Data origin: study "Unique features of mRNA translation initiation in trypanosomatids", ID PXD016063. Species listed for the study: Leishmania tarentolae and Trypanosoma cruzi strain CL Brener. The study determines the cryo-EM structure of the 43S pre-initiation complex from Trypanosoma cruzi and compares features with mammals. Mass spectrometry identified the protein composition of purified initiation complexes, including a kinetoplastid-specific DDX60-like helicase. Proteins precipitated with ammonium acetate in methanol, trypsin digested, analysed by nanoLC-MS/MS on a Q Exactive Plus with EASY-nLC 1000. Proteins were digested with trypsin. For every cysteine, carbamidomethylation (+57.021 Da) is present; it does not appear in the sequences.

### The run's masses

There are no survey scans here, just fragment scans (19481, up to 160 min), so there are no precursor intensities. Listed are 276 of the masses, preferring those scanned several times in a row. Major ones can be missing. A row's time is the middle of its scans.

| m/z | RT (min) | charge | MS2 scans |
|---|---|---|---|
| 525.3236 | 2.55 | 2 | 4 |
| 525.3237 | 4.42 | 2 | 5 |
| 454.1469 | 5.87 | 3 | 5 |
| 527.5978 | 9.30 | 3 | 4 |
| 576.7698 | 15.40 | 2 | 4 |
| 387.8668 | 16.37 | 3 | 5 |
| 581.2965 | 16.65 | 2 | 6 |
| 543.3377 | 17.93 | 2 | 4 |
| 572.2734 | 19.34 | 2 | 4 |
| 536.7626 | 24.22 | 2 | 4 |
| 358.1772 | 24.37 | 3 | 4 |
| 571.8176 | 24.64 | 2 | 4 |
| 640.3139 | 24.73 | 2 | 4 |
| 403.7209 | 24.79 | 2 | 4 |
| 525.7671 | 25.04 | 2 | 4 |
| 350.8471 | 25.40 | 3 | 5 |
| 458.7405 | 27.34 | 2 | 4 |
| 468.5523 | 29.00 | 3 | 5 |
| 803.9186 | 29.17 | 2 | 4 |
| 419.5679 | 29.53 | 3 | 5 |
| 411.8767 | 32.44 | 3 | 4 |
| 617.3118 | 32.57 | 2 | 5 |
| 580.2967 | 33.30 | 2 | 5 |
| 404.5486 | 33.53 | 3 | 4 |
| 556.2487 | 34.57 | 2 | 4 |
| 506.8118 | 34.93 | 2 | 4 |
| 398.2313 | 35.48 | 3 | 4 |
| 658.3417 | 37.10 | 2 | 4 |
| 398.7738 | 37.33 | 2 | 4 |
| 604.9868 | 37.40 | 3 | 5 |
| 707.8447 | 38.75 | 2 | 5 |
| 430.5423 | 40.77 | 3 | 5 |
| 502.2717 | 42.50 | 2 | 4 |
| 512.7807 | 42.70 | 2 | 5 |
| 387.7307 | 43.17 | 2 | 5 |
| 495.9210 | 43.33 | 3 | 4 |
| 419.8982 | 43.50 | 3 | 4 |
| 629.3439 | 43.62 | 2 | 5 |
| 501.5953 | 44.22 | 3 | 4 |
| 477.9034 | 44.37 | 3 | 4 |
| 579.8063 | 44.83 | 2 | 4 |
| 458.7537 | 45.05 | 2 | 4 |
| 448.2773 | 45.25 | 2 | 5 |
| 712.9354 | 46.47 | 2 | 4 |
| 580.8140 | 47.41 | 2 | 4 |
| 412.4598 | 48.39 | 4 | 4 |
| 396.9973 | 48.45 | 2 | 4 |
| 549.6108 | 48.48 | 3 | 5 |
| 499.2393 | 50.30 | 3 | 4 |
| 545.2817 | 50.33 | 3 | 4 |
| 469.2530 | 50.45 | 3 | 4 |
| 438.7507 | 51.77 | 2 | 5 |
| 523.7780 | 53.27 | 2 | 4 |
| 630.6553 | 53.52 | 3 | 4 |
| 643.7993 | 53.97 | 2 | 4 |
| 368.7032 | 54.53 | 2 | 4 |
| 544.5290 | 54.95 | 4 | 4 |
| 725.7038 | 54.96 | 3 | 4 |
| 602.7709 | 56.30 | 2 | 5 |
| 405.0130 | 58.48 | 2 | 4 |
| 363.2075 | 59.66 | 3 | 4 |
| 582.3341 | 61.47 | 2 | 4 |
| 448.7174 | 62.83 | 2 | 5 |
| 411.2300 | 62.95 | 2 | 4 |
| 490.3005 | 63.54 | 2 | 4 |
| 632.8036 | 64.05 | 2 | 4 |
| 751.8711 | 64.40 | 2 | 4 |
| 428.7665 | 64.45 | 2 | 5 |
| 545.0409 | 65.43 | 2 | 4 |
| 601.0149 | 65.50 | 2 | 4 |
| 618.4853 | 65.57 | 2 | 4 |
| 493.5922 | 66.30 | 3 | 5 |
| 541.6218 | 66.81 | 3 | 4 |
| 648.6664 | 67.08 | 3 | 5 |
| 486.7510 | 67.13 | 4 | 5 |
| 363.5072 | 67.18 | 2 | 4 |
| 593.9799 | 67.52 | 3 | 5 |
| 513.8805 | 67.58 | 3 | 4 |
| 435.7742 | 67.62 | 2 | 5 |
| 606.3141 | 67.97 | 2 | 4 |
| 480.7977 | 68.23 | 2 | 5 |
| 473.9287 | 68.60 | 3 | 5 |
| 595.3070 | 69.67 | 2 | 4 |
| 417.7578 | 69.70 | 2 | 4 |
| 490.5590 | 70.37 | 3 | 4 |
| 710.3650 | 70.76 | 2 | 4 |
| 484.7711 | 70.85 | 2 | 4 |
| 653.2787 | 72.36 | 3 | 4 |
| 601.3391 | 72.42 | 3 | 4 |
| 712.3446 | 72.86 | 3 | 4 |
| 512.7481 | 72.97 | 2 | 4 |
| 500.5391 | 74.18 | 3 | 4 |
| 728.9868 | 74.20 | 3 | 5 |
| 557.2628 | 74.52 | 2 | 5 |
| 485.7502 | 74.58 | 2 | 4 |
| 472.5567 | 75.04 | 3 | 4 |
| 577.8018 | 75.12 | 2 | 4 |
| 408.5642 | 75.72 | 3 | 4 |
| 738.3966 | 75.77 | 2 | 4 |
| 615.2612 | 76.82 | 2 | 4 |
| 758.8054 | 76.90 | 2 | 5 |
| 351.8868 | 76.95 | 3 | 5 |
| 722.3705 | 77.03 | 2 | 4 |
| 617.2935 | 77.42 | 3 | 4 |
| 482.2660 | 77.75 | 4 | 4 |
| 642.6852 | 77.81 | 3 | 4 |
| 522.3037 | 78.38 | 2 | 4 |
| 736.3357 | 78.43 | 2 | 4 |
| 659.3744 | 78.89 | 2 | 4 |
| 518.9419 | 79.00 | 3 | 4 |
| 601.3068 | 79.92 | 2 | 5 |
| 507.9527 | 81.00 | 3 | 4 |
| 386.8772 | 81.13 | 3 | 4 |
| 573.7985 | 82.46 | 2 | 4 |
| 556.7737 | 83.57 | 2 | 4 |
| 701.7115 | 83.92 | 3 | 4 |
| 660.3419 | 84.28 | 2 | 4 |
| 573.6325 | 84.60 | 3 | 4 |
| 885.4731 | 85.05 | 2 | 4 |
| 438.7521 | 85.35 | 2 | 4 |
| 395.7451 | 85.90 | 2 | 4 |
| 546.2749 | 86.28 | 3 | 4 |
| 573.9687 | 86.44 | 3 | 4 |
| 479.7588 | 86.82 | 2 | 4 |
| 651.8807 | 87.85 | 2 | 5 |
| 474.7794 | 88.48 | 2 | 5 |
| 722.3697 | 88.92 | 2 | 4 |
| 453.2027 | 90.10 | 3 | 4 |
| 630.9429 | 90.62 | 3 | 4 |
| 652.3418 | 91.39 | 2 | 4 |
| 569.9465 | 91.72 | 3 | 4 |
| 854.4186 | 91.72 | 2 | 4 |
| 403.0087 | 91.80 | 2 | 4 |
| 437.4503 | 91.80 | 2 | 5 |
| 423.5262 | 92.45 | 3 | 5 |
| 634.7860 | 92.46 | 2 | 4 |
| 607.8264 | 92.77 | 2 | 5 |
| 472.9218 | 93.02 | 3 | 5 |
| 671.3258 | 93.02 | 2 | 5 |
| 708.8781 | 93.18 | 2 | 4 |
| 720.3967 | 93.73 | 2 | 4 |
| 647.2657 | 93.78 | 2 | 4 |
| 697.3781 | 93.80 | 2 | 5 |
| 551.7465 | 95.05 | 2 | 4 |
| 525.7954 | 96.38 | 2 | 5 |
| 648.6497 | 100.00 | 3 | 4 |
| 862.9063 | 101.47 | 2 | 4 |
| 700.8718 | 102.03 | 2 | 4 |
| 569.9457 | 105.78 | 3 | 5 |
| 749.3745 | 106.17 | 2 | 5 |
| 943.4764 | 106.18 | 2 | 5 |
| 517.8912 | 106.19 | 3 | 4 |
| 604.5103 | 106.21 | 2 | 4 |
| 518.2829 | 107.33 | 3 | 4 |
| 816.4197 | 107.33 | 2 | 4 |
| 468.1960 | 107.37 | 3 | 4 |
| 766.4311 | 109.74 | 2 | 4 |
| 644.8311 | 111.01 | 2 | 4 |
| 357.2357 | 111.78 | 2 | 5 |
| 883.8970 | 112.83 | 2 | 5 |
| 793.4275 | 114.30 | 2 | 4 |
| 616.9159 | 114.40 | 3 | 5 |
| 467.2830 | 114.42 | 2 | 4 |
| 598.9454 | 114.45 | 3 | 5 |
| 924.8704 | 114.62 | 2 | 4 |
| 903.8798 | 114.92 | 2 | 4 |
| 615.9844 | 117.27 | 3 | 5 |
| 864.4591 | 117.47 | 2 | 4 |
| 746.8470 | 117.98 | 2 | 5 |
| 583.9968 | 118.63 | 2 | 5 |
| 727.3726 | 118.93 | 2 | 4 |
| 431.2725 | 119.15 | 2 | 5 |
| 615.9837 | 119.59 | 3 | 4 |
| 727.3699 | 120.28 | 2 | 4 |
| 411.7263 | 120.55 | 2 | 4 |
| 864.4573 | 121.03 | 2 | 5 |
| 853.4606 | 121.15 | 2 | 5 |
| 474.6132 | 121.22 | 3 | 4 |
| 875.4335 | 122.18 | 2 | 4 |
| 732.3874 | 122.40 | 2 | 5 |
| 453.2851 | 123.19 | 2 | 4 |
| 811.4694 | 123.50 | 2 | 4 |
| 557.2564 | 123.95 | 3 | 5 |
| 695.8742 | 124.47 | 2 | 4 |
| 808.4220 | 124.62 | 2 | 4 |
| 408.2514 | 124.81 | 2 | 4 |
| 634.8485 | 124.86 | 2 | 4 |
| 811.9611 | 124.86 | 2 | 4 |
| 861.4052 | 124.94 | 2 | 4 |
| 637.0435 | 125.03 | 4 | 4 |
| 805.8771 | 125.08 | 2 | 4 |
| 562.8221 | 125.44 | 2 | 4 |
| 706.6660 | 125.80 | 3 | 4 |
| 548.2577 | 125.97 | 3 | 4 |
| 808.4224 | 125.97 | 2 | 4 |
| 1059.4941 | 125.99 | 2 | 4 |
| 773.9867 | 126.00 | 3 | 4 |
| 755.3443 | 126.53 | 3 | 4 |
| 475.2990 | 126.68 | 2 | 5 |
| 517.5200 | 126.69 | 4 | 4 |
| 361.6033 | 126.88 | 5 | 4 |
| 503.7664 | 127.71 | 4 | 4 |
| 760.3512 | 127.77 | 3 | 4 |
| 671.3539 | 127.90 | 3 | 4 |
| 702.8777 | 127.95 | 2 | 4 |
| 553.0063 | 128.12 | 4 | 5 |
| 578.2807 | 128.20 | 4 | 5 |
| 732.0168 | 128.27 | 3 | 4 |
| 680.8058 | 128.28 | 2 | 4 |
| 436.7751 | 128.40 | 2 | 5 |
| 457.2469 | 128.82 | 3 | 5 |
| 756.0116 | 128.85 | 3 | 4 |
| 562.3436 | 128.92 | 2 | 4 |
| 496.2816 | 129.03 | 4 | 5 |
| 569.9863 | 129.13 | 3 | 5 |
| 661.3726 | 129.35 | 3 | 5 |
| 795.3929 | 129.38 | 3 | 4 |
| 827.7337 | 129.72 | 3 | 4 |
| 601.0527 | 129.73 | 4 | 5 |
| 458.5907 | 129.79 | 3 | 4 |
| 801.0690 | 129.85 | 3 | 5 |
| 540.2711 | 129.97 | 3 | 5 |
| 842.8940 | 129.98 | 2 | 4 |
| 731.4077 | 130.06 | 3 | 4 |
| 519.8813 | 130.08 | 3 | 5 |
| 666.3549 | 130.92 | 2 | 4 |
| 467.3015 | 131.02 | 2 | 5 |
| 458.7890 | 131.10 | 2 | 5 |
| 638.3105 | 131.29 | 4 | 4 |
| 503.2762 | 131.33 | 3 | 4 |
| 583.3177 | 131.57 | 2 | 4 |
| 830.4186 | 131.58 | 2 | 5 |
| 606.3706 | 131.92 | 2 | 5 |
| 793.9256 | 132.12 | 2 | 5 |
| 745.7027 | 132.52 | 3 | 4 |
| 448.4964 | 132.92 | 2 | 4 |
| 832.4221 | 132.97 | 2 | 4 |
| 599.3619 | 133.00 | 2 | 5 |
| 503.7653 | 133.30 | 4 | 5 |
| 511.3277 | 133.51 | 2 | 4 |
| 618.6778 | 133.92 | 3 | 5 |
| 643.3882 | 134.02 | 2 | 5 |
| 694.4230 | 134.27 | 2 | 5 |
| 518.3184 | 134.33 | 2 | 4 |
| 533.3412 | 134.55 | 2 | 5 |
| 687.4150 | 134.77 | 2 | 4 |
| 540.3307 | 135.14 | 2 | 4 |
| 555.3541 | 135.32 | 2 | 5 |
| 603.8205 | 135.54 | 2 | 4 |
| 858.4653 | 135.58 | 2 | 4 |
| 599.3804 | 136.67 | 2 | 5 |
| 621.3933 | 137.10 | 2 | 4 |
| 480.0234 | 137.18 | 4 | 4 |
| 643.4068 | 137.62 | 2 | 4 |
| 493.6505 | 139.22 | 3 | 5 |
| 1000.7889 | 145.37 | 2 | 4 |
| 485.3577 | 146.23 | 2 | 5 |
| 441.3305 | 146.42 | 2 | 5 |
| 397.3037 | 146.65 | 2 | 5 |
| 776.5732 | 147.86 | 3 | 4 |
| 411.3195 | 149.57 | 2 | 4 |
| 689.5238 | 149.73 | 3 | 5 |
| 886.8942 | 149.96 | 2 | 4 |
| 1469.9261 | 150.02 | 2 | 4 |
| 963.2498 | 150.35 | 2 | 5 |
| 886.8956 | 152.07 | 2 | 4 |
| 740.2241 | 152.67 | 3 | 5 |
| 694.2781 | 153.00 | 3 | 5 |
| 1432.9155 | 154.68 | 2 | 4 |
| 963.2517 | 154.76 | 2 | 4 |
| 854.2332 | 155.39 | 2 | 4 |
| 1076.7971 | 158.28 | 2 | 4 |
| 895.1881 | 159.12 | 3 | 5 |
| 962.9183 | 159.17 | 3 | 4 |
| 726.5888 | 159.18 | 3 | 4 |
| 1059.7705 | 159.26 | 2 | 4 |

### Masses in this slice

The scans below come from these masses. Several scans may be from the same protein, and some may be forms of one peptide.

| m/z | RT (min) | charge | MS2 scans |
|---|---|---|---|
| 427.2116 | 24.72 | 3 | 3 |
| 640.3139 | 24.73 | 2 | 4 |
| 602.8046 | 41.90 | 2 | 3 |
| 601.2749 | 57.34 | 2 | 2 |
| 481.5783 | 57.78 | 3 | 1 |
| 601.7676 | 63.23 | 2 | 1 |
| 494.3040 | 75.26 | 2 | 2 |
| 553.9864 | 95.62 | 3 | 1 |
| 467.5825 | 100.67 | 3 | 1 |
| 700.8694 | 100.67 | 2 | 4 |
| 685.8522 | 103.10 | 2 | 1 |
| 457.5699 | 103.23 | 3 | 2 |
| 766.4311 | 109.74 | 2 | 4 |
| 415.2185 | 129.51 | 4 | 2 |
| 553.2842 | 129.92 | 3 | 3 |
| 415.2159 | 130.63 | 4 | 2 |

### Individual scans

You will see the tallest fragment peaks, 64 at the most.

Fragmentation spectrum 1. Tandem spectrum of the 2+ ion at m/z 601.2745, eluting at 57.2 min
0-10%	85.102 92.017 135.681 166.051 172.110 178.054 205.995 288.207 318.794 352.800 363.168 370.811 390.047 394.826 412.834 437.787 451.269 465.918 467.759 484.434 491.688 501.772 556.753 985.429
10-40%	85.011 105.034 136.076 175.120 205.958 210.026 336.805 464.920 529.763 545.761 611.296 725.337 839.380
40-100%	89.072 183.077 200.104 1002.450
Proposed peptide: AQYNNCYIR
Assignment confidence: 0.99
Explained peaks: imm Y at 136.076 | a2 at 172.110 | y1 at 175.120 | b2-17 at 183.077 | b2 at 200.104 | y2 at 288.207 | b3 at 363.168 | y3 at 451.269 | y4 at 611.296 | y5 at 725.337 | y6 at 839.380 | y7-17 at 985.429 | y7 at 1002.450

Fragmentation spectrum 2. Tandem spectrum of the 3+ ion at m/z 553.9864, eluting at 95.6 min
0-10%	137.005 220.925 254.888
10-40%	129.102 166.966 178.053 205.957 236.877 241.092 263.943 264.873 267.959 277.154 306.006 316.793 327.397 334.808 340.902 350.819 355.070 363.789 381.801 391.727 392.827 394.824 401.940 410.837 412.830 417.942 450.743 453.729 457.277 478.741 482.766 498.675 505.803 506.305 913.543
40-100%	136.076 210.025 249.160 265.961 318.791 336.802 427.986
Proposed peptide: YIYLPPPGAALTQKK
Assignment confidence: 0.60
Explained peaks: y1-18 at 129.102 | imm Y at 136.076 | a2 at 249.160 | b2 at 277.154 | y9(2+) at 457.277 | y10(2+) at 505.803 | y10(2+) isotope at 506.305 | y9 at 913.543

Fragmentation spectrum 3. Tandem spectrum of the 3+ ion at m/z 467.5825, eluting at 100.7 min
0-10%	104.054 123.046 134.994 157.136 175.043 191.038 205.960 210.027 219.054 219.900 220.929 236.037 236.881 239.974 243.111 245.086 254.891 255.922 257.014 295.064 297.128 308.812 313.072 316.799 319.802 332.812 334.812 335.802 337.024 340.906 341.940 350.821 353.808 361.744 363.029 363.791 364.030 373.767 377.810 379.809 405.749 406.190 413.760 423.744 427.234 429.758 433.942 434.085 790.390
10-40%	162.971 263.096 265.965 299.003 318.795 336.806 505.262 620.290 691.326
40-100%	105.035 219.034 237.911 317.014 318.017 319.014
Proposed peptide: ALINQAVADVCAR
Assignment confidence: 0.90
Explained peaks: a2 at 157.136 | y3 at 406.190 | y4 at 505.262 | y5 at 620.290 | y6 at 691.326 | y7 at 790.390

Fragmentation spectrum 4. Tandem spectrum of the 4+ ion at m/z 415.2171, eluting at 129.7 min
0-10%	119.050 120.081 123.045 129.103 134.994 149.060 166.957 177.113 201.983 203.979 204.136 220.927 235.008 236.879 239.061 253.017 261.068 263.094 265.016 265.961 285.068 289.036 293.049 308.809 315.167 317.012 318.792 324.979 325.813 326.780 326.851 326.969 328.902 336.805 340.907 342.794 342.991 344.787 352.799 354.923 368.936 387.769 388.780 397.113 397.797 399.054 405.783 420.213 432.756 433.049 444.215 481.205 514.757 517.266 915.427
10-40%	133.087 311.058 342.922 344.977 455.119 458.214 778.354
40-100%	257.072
Proposed peptide: MRDFEVHLLPSEGK
Assignment confidence: 0.90
Explained peaks: imm F at 120.081 | y1-18 at 129.103 | y2 at 204.136 | y3-18 at 315.167 | y4 at 420.213 | b7(2+) at 458.214 | b8(2+) at 514.757 | y5 at 517.266 | b6 at 778.354 | b7 at 915.427

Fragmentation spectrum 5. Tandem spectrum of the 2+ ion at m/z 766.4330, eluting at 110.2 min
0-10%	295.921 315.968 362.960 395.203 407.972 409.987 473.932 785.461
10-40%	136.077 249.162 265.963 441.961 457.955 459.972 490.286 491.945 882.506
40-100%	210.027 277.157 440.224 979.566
Proposed peptide: YIYLPPPGAALTQK
Assignment confidence: 0.90
Explained peaks: imm Y at 136.077 | a2 at 249.162 | b2 at 277.157 | b3 at 440.224 | y10(2+) at 490.286 | y8 at 785.461 | y9 at 882.506 | y10 at 979.566

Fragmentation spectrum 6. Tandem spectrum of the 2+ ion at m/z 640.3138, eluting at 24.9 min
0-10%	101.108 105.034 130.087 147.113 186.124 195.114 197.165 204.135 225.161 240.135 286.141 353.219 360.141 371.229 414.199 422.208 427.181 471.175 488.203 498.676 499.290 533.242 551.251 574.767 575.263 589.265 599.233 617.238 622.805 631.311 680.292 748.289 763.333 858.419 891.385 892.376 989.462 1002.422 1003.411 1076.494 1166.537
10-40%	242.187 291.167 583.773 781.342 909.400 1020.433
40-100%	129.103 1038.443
Proposed peptide: LKEQTEEMSGK
Assignment confidence: 0.99
Explained peaks: imm K at 101.108 | y1-18 at 129.103 | y1-17 at 130.087 | y1 at 147.113 | y2-18 at 186.124 | y2 at 204.135 | b2-17 at 225.161 | b2 at 242.187 | y3 at 291.167 | b3-18 at 353.219 | int(TEE) at 360.141 | b3 at 371.229 | y4 at 422.208 | int(EQTE) at 488.203 | b4 at 499.290 | y5-18 at 533.242 | y5 at 551.251 | y10-18(2+) at 574.767 | y10-17(2+) at 575.263 | y10(2+) at 583.773 | precursor-18(2+) at 631.311 | y6 at 680.292 | y7-18 at 763.333 | y7 at 781.342 | b7 at 858.419 | y8-18 at 891.385 | y8-17 at 892.376 | y8 at 909.400 | b8 at 989.462 | y9-18 at 1020.433 | y9 at 1038.443 | b9 at 1076.494 | y10 at 1166.537

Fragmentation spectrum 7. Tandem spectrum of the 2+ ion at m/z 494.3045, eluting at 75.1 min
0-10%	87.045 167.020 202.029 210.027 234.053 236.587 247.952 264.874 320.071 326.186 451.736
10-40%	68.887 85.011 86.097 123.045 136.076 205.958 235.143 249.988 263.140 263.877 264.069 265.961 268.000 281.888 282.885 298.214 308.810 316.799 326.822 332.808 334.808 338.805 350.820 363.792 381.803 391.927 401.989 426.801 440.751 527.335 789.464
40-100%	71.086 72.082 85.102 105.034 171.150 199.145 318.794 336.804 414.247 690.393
Proposed peptide: VVVYLAPAR
Assignment confidence: 0.99
Explained peaks: imm V at 72.082 | imm L/I at 86.097 | imm Y at 136.076 | a2 at 171.150 | b2 at 199.145 | b3 at 298.214 | y3-17 at 326.186 | y4 at 414.247 | y5 at 527.335 | y6 at 690.393 | y7 at 789.464

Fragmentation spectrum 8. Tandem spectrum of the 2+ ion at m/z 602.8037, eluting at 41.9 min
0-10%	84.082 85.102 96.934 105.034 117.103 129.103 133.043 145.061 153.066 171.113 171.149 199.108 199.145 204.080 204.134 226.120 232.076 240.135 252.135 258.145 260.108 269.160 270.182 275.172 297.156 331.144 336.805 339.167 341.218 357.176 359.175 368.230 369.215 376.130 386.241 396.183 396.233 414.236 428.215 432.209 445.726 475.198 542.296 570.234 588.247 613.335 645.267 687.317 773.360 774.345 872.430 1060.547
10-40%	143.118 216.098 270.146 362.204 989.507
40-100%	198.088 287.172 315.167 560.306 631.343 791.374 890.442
Proposed peptide: GSAVVCAPTSAGK
Assignment confidence: 0.99
Explained peaks: imm K-17 at 84.082 | y1-18 at 129.103 | imm C(cam) at 133.043 | int(AV-28) at 143.118 | b2 at 145.061 | int(AV) at 171.113 | int(VV-28) at 171.149 | b3-18 at 198.088 | int(PT) at 199.108 | int(VV) at 199.145 | int(CA-28) at 204.080 | y2 at 204.134 | b3 at 216.098 | int(CA) at 232.076 | int(APT-18) at 252.135 | y3-17 at 258.145 | int(VC) at 260.108 | int(APT) at 270.146 | int(AVV) at 270.182 | y3 at 275.172 | a4 at 287.172 | b4-18 at 297.156 | b4 at 315.167 | int(VCA) at 331.144 | int(APTS) at 357.176 | int(VVC) at 359.175 | y4 at 362.204 | a5 at 386.241 | b5 at 414.236 | y9(2+) at 445.726 | y6-18 at 542.296 | y6 at 560.306 | y7-18 at 613.335 | y7 at 631.343 | y8-18 at 773.360 | y8-17 at 774.345 | y8 at 791.374 | y9-18 at 872.430 | y9 at 890.442 | y10 at 989.507 | y11 at 1060.547

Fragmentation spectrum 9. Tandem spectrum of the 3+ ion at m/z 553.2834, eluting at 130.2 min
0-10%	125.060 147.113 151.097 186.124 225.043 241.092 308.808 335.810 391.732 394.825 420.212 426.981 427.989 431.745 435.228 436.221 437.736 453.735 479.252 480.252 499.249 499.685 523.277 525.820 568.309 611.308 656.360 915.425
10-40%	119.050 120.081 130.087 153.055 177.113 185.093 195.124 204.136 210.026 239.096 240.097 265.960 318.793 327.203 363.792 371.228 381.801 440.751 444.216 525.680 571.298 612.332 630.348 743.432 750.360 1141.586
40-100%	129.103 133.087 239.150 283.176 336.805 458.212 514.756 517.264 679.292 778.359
Same neutral mass as scan 4, in a different charge state. Recurring here: that scan's b6, b7, b7(2+), b8(2+), y2, y4 and y5.
Proposed peptide: MRDFEVHLLPSEGK
Assignment confidence: 0.99
Explained peaks: imm F at 120.081 | y1-18 at 129.103 | y1-17 at 130.087 | y1 at 147.113 | int(PS) at 185.093 | y2-18 at 186.124 | y2 at 204.136 | y4 at 420.212 | y8-18(2+) at 431.745 | y8(2+) at 440.751 | b7(2+) at 458.212 | y5-18 at 499.249 | b8(2+) at 514.756 | y5 at 517.264 | b9(2+) at 571.298 | b10-17(2+) at 611.308 | y6-18 at 612.332 | y6 at 630.348 | b5 at 679.292 | y7 at 743.432 | a6 at 750.360 | b6 at 778.359 | b7 at 915.425 | b9 at 1141.586

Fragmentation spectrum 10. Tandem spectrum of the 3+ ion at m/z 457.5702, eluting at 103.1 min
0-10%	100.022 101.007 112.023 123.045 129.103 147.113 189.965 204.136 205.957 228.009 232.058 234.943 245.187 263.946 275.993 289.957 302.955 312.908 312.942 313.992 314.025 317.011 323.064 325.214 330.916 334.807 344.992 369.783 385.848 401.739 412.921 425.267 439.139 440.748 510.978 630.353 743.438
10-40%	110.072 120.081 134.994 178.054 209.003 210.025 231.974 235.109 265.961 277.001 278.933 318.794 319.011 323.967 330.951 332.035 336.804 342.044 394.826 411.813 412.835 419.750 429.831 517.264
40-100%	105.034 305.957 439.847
Relative to scan 9, the neutral mass is about 287.14 Da lighter. Shared peaks include scan 9's y1, y2, y5, y6, y7 and y8(2+).
Proposed peptide: DFEVHLLPSEGK
Assignment confidence: 0.90
Explained peaks: imm H at 110.072 | imm F at 120.081 | y1-18 at 129.103 | y1 at 147.113 | y2 at 204.136 | a2 at 235.109 | y8(2+) at 440.748 | y5 at 517.264 | y6 at 630.353 | y7 at 743.438

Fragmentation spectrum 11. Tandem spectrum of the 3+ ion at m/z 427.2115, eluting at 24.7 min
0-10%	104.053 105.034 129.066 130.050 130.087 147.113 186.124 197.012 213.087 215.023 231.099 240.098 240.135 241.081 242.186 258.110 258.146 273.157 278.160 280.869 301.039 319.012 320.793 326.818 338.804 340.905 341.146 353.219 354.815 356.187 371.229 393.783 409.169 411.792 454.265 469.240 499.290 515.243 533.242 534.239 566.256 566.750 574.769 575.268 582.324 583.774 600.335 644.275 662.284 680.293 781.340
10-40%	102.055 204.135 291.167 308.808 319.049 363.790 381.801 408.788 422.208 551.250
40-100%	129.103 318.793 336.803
The same neutral mass as scan 6, in a different charge state and at about the same time. Recurring here: scan 6's y1, y2, y3, y4, y5, y6, y7 and y10(2+).
Proposed peptide: LKEQTEEMSGK
Assignment confidence: 0.99
Explained peaks: imm E at 102.055 | imm M at 104.053 | y1-18 at 129.103 | y1-17 at 130.087 | y1 at 147.113 | y2-18 at 186.124 | y2 at 204.135 | b2 at 242.186 | y3-18 at 273.157 | y3 at 291.167 | b3-18 at 353.219 | b6-18(2+) at 356.187 | b3 at 371.229 | y4 at 422.208 | b4 at 499.290 | y5-18 at 533.242 | y5 at 551.250 | y10-18(2+) at 574.769 | y10-18(2+) isotope at 575.268 | b5-18 at 582.324 | y10(2+) at 583.774 | b5 at 600.335 | y6-18 at 662.284 | y6 at 680.293 | y7 at 781.340

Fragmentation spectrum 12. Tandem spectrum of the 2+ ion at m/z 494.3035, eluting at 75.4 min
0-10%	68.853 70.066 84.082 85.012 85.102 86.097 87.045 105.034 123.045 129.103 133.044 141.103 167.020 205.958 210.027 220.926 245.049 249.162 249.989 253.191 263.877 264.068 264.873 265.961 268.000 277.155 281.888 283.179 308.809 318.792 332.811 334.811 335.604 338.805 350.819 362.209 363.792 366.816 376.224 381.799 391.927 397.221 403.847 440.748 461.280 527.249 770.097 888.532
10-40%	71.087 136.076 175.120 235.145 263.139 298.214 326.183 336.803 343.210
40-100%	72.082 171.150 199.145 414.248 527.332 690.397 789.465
The same precursor as scan 7 and at about the same time. The peaks in common include that scan's b2, b3, y4, y5, y6 and y7.
Proposed peptide: VVVYLAPAR
Assignment confidence: 0.99
Explained peaks: imm P at 70.066 | imm V at 72.082 | imm L/I at 86.097 | imm Y at 136.076 | a2 at 171.150 | y1 at 175.120 | b2 at 199.145 | int(VY-28) at 235.145 | int(YL-28) at 249.162 | int(VY) at 263.139 | int(YL) at 277.155 | b3 at 298.214 | y3-17 at 326.183 | y3 at 343.210 | int(VVY) at 362.209 | int(VYL) at 376.224 | y4-17 at 397.221 | y4 at 414.248 | b4 at 461.280 | y5 at 527.332 | y6 at 690.397 | y7 at 789.465 | y8 at 888.532

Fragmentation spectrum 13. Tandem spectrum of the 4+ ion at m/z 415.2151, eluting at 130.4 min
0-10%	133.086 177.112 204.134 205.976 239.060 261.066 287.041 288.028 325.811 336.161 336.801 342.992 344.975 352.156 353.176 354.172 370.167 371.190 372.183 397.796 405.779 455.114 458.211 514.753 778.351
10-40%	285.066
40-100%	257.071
The same neutral mass as scan 9, in a different charge state and at about the same time. Recurring here: scan 9's b6, b7(2+), b8(2+) and y2.
Proposed peptide: MRDFEVHLLPSEGK
Assignment confidence: 0.90
Explained peaks: y2 at 204.134 | b7(2+) at 458.211 | b8(2+) at 514.753 | b6 at 778.351

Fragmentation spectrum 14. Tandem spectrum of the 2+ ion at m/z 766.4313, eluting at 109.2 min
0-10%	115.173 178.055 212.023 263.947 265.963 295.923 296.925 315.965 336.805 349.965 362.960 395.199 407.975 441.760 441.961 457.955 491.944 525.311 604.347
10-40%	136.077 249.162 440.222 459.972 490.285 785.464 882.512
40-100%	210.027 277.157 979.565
The same precursor as scan 5. Recurring here: scan 5's b2, b3, y8, y9, y10 and y10(2+).
Proposed peptide: YIYLPPPGAALTQK
Assignment confidence: 0.90
Explained peaks: imm Y at 136.077 | a2 at 249.162 | b2 at 277.157 | b3 at 440.222 | y9(2+) at 441.760 | y10(2+) at 490.285 | y8 at 785.464 | y9 at 882.512 | y10 at 979.565

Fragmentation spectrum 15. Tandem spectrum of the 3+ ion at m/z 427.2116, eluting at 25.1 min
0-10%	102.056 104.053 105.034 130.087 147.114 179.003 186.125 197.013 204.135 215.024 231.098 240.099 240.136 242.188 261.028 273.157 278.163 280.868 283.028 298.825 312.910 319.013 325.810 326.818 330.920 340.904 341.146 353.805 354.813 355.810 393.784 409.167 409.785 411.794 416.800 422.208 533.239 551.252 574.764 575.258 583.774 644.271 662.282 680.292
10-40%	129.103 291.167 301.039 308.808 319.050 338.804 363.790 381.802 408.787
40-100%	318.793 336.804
Same neutral mass as scan 6, in a different charge state and at about the same time. Recurring here: scan 6's b2, y1, y2, y3, y4, y5, y6 and y10(2+).
Proposed peptide: LKEQTEEMSGK
Assignment confidence: 0.99
Explained peaks: imm E at 102.056 | imm M at 104.053 | y1-18 at 129.103 | y1-17 at 130.087 | y1 at 147.114 | y2-18 at 186.125 | y2 at 204.135 | b2 at 242.188 | y3-18 at 273.157 | y3 at 291.167 | y4 at 422.208 | y5-18 at 533.239 | y5 at 551.252 | y10-18(2+) at 574.764 | y10-17(2+) at 575.258 | y10(2+) at 583.774 | y6-18 at 662.282 | y6 at 680.292

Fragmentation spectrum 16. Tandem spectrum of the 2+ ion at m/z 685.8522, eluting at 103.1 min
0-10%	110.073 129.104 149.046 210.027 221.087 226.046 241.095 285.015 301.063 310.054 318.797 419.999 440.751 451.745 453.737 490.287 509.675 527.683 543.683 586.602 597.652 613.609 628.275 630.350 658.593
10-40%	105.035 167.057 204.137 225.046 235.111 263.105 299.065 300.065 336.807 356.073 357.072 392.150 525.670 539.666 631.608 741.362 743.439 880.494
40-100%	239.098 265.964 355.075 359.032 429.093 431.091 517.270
The same neutral mass as scan 10, at another charge and at about the same time. Recurring here: scan 10's y2, y5, y6, y7 and y8(2+).
Proposed peptide: DFEVHLLPSEGK
Assignment confidence: 0.99
Explained peaks: imm H at 110.073 | y1-18 at 129.104 | y2 at 204.137 | a2 at 235.111 | b2 at 263.105 | b3 at 392.150 | y8(2+) at 440.751 | y9(2+) at 490.287 | y5 at 517.270 | b5 at 628.275 | y6 at 630.350 | b6 at 741.362 | y7 at 743.439 | y8 at 880.494

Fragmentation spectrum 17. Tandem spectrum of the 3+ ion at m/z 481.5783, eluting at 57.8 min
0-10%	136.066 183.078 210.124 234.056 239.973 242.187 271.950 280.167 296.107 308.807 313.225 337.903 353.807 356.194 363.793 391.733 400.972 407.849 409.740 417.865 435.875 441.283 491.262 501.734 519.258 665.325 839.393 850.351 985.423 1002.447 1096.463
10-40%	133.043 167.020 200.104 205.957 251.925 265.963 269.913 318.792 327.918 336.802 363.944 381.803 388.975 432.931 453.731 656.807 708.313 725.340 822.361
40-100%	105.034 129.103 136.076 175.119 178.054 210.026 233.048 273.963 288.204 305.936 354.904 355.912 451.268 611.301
Against scan 1, the neutral mass is about 241.18 Da heavier. The peaks in common include that scan's y1, y2, y3, y4, y5, y6 and y7. Shifted by that mass: that scan's b2 to 441.283 (b4 here).
Proposed peptide: IKAQYNNCYIR
Assignment confidence: 0.99
Explained peaks: imm C(cam) at 133.043 | imm Y at 136.076 | y1 at 175.119 | b2 at 242.187 | y2 at 288.204 | b3 at 313.225 | b4 at 441.283 | y3 at 451.268 | int(KAQY) at 491.262 | y7(2+) at 501.734 | y4 at 611.301 | y10-17(2+) at 656.807 | y10(2+) at 665.325 | y5-17 at 708.313 | y5 at 725.340 | y6-17 at 822.361 | y6 at 839.393 | y7-17 at 985.423 | y7 at 1002.447

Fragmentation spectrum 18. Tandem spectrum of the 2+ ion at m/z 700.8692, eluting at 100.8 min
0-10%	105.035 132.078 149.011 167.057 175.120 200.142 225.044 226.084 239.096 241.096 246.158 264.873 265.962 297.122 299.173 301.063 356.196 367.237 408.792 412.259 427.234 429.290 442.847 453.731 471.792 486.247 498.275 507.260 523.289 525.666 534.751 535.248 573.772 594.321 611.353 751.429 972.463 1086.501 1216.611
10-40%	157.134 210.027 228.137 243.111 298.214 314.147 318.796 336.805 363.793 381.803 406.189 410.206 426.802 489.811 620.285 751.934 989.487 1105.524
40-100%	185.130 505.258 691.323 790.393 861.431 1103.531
Same neutral mass as scan 3, at another charge and at about the same time. The peaks in common include scan 3's y3, y4, y5, y6 and y7.
Proposed peptide: ALINQAVADVCAR
Assignment confidence: 0.99
Explained peaks: a2 at 157.134 | y1 at 175.120 | b2 at 185.130 | int(IN-28) at 200.142 | int(IN) at 228.137 | int(NQ) at 243.111 | y2 at 246.158 | b3 at 298.214 | int(QAV) at 299.173 | int(NQA) at 314.147 | int(INQ) at 356.196 | y3 at 406.189 | b4 at 412.259 | int(INQA) at 427.234 | y9-18(2+) at 486.247 | y4 at 505.258 | b5-17 at 523.289 | b6-17 at 594.321 | b6 at 611.353 | y5 at 620.285 | y6 at 691.323 | y7 at 790.393 | y8 at 861.431 | y9-17 at 972.463 | y9 at 989.487 | y10-17 at 1086.501 | y10 at 1103.531 | y11 at 1216.611

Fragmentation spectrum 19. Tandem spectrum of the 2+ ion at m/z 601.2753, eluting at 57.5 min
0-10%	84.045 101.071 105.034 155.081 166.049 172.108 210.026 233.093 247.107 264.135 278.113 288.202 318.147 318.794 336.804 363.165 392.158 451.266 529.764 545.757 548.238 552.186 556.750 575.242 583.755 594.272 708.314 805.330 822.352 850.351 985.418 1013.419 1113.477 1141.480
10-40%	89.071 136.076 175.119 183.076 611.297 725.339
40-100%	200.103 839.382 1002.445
The same precursor as scan 1 and at about the same time. Shared peaks include that scan's b3, y1, y2, y3, y4, y5, y6 and y7.
Proposed peptide: AQYNNCYIR
Assignment confidence: 0.99
Explained peaks: imm Q-17 at 84.045 | imm Q at 101.071 | imm Y at 136.076 | a2 at 172.108 | y1 at 175.119 | b2-17 at 183.076 | b2 at 200.103 | int(YN) at 278.113 | y2 at 288.202 | b3 at 363.165 | int(YNN) at 392.158 | y3 at 451.266 | int(YNNC) at 552.186 | y4-17 at 594.272 | y4 at 611.297 | y5-17 at 708.314 | y5 at 725.339 | y6-17 at 822.352 | y6 at 839.382 | y7-17 at 985.418 | y7 at 1002.445 | y8-17 at 1113.477

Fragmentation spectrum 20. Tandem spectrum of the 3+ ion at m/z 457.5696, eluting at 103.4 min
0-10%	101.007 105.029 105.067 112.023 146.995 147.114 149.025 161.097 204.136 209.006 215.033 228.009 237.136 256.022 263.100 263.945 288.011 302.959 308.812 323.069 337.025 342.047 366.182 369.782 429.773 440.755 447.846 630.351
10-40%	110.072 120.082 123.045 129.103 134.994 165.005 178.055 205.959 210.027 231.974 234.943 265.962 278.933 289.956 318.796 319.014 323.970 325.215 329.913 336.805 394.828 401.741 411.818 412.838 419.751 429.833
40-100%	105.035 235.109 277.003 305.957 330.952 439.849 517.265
Same precursor as scan 10 and at about the same time. The peaks in common include scan 10's y1, y2, y5, y6 and y8(2+).
Proposed peptide: DFEVHLLPSEGK
Assignment confidence: 0.98
Explained peaks: imm H at 110.072 | imm F at 120.082 | y1-18 at 129.103 | y1 at 147.114 | y2 at 204.136 | a2 at 235.109 | b2 at 263.100 | y8(2+) at 440.755 | y5 at 517.265 | y6 at 630.351

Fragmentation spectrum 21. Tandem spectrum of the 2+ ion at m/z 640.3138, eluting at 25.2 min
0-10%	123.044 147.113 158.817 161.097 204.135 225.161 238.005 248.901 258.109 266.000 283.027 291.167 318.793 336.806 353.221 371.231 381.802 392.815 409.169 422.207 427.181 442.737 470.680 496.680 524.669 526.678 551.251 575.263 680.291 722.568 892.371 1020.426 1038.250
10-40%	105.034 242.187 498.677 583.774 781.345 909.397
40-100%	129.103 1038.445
The same precursor as scan 6 and at about the same time. Recurring here: that scan's y3, y4, y5, y6, y7, y8, y9 and y10(2+).
Proposed peptide: LKEQTEEMSGK
Assignment confidence: 0.99
Explained peaks: y1-18 at 129.103 | y1 at 147.113 | y2 at 204.135 | b2-17 at 225.161 | b2 at 242.187 | int(EQ) at 258.109 | y3 at 291.167 | b3-18 at 353.221 | b3 at 371.231 | y4 at 422.207 | y5 at 551.251 | y10-17(2+) at 575.263 | y10(2+) at 583.774 | y6 at 680.291 | y7 at 781.345 | y8-17 at 892.371 | y8 at 909.397 | y9-18 at 1020.426 | y9 at 1038.445

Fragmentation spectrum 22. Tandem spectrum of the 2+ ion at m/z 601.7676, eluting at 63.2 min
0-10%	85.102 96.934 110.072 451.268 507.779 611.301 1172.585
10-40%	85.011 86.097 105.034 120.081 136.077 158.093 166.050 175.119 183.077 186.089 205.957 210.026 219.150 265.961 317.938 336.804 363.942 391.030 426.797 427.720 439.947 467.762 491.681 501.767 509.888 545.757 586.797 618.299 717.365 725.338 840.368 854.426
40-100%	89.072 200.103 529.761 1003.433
Proposed peptide: AQYDNCYIR
Assignment confidence: 0.99
Explained peaks: imm L/I at 86.097 | imm Y at 136.077 | y1-17 at 158.093 | y1 at 175.119 | b2-17 at 183.077 | b2 at 200.103 | y3 at 451.268 | y4 at 611.301 | y5 at 725.338 | y6 at 840.368 | y7 at 1003.433

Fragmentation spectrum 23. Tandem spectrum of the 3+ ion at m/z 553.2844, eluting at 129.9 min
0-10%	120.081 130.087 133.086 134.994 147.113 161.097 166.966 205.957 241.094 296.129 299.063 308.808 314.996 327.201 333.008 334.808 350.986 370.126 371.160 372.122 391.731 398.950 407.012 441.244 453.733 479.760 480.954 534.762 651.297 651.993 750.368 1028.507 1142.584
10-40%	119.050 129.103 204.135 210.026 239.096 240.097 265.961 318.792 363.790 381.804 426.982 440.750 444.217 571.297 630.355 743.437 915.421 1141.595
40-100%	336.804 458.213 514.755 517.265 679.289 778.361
The same neutral mass as scan 13, at another charge. Shared peaks include scan 13's b6, b7(2+), b8(2+) and y2.
Proposed peptide: MRDFEVHLLPSEGK
Assignment confidence: 0.99
Explained peaks: imm F at 120.081 | y1-18 at 129.103 | y1-17 at 130.087 | y1 at 147.113 | y2 at 204.135 | int(PSEG) at 371.160 | y8(2+) at 440.750 | b7(2+) at 458.213 | b8(2+) at 514.755 | y5 at 517.265 | b9(2+) at 571.297 | y6 at 630.355 | a5 at 651.297 | b5 at 679.289 | y7 at 743.437 | a6 at 750.368 | b6 at 778.361 | b7 at 915.421 | b8 at 1028.507 | b9 at 1141.595

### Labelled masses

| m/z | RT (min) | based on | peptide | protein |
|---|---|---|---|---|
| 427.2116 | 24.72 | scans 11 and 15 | LKEQTEEMSGK | ATP-dependent DEAD/H RNA helicase (A0A7J6YGP3) |
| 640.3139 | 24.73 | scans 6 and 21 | LKEQTEEMSGK | ATP-dependent DEAD/H RNA helicase (A0A7J6YGP3) |
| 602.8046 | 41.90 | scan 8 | GSAVVCAPTSAGK | ATP-dependent DEAD/H RNA helicase (A0A7J6YGP3) |
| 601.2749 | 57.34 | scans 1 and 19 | AQYNNCYIR | ATP-dependent DEAD/H RNA helicase (A0A7J6YGP3) |
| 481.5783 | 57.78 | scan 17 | IKAQYNNCYIR | ATP-dependent DEAD/H RNA helicase (A0A7J6YGP3) |
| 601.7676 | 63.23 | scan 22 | AQYDNCYIR | ATP-dependent DEAD/H RNA helicase (A0A7J6YGP3) (or a close relative) |
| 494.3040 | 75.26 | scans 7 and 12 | VVVYLAPAR | ATP-dependent DEAD/H RNA helicase (A0A7J6YGP3) |
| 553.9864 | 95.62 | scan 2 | YIYLPPPGAALTQKK (uncertain) | ATP-dependent DEAD/H RNA helicase (A0A7J6YGP3), if the peptide is right |
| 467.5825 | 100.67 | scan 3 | ALINQAVADVCAR | ATP-dependent DEAD/H RNA helicase (A0A7J6YGP3) |
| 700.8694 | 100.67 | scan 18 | ALINQAVADVCAR | ATP-dependent DEAD/H RNA helicase (A0A7J6YGP3) |
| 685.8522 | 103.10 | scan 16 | DFEVHLLPSEGK | ATP-dependent DEAD/H RNA helicase (A0A7J6YGP3) |
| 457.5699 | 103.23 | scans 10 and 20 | DFEVHLLPSEGK | ATP-dependent DEAD/H RNA helicase (A0A7J6YGP3) |
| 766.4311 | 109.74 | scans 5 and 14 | YIYLPPPGAALTQK | ATP-dependent DEAD/H RNA helicase (A0A7J6YGP3) |
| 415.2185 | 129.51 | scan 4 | MRDFEVHLLPSEGK | ATP-dependent DEAD/H RNA helicase (A0A7J6YGP3) |
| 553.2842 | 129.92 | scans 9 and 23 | MRDFEVHLLPSEGK | ATP-dependent DEAD/H RNA helicase (A0A7J6YGP3) |
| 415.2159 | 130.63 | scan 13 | MRDFEVHLLPSEGK | ATP-dependent DEAD/H RNA helicase (A0A7J6YGP3) |

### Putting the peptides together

- Scans 1, 3, 4, 5, 6, 7, 8, 9, 10, 11, 12, 13, 14, 15, 16, 17, 18, 19, 20, 21, 22 and 23: 10 peptides of ATP-dependent DEAD/H RNA helicase (ECC02_001815, A0A7J6YGP3, Trypanosoma cruzi). These scans cover residues 1040-1052, 1071-1092, 1202-1226, 1237-1250 and 1252-1262 of its 2174 residues. 1 of the peptides could also come from a close relative. Scan 2 may belong here too.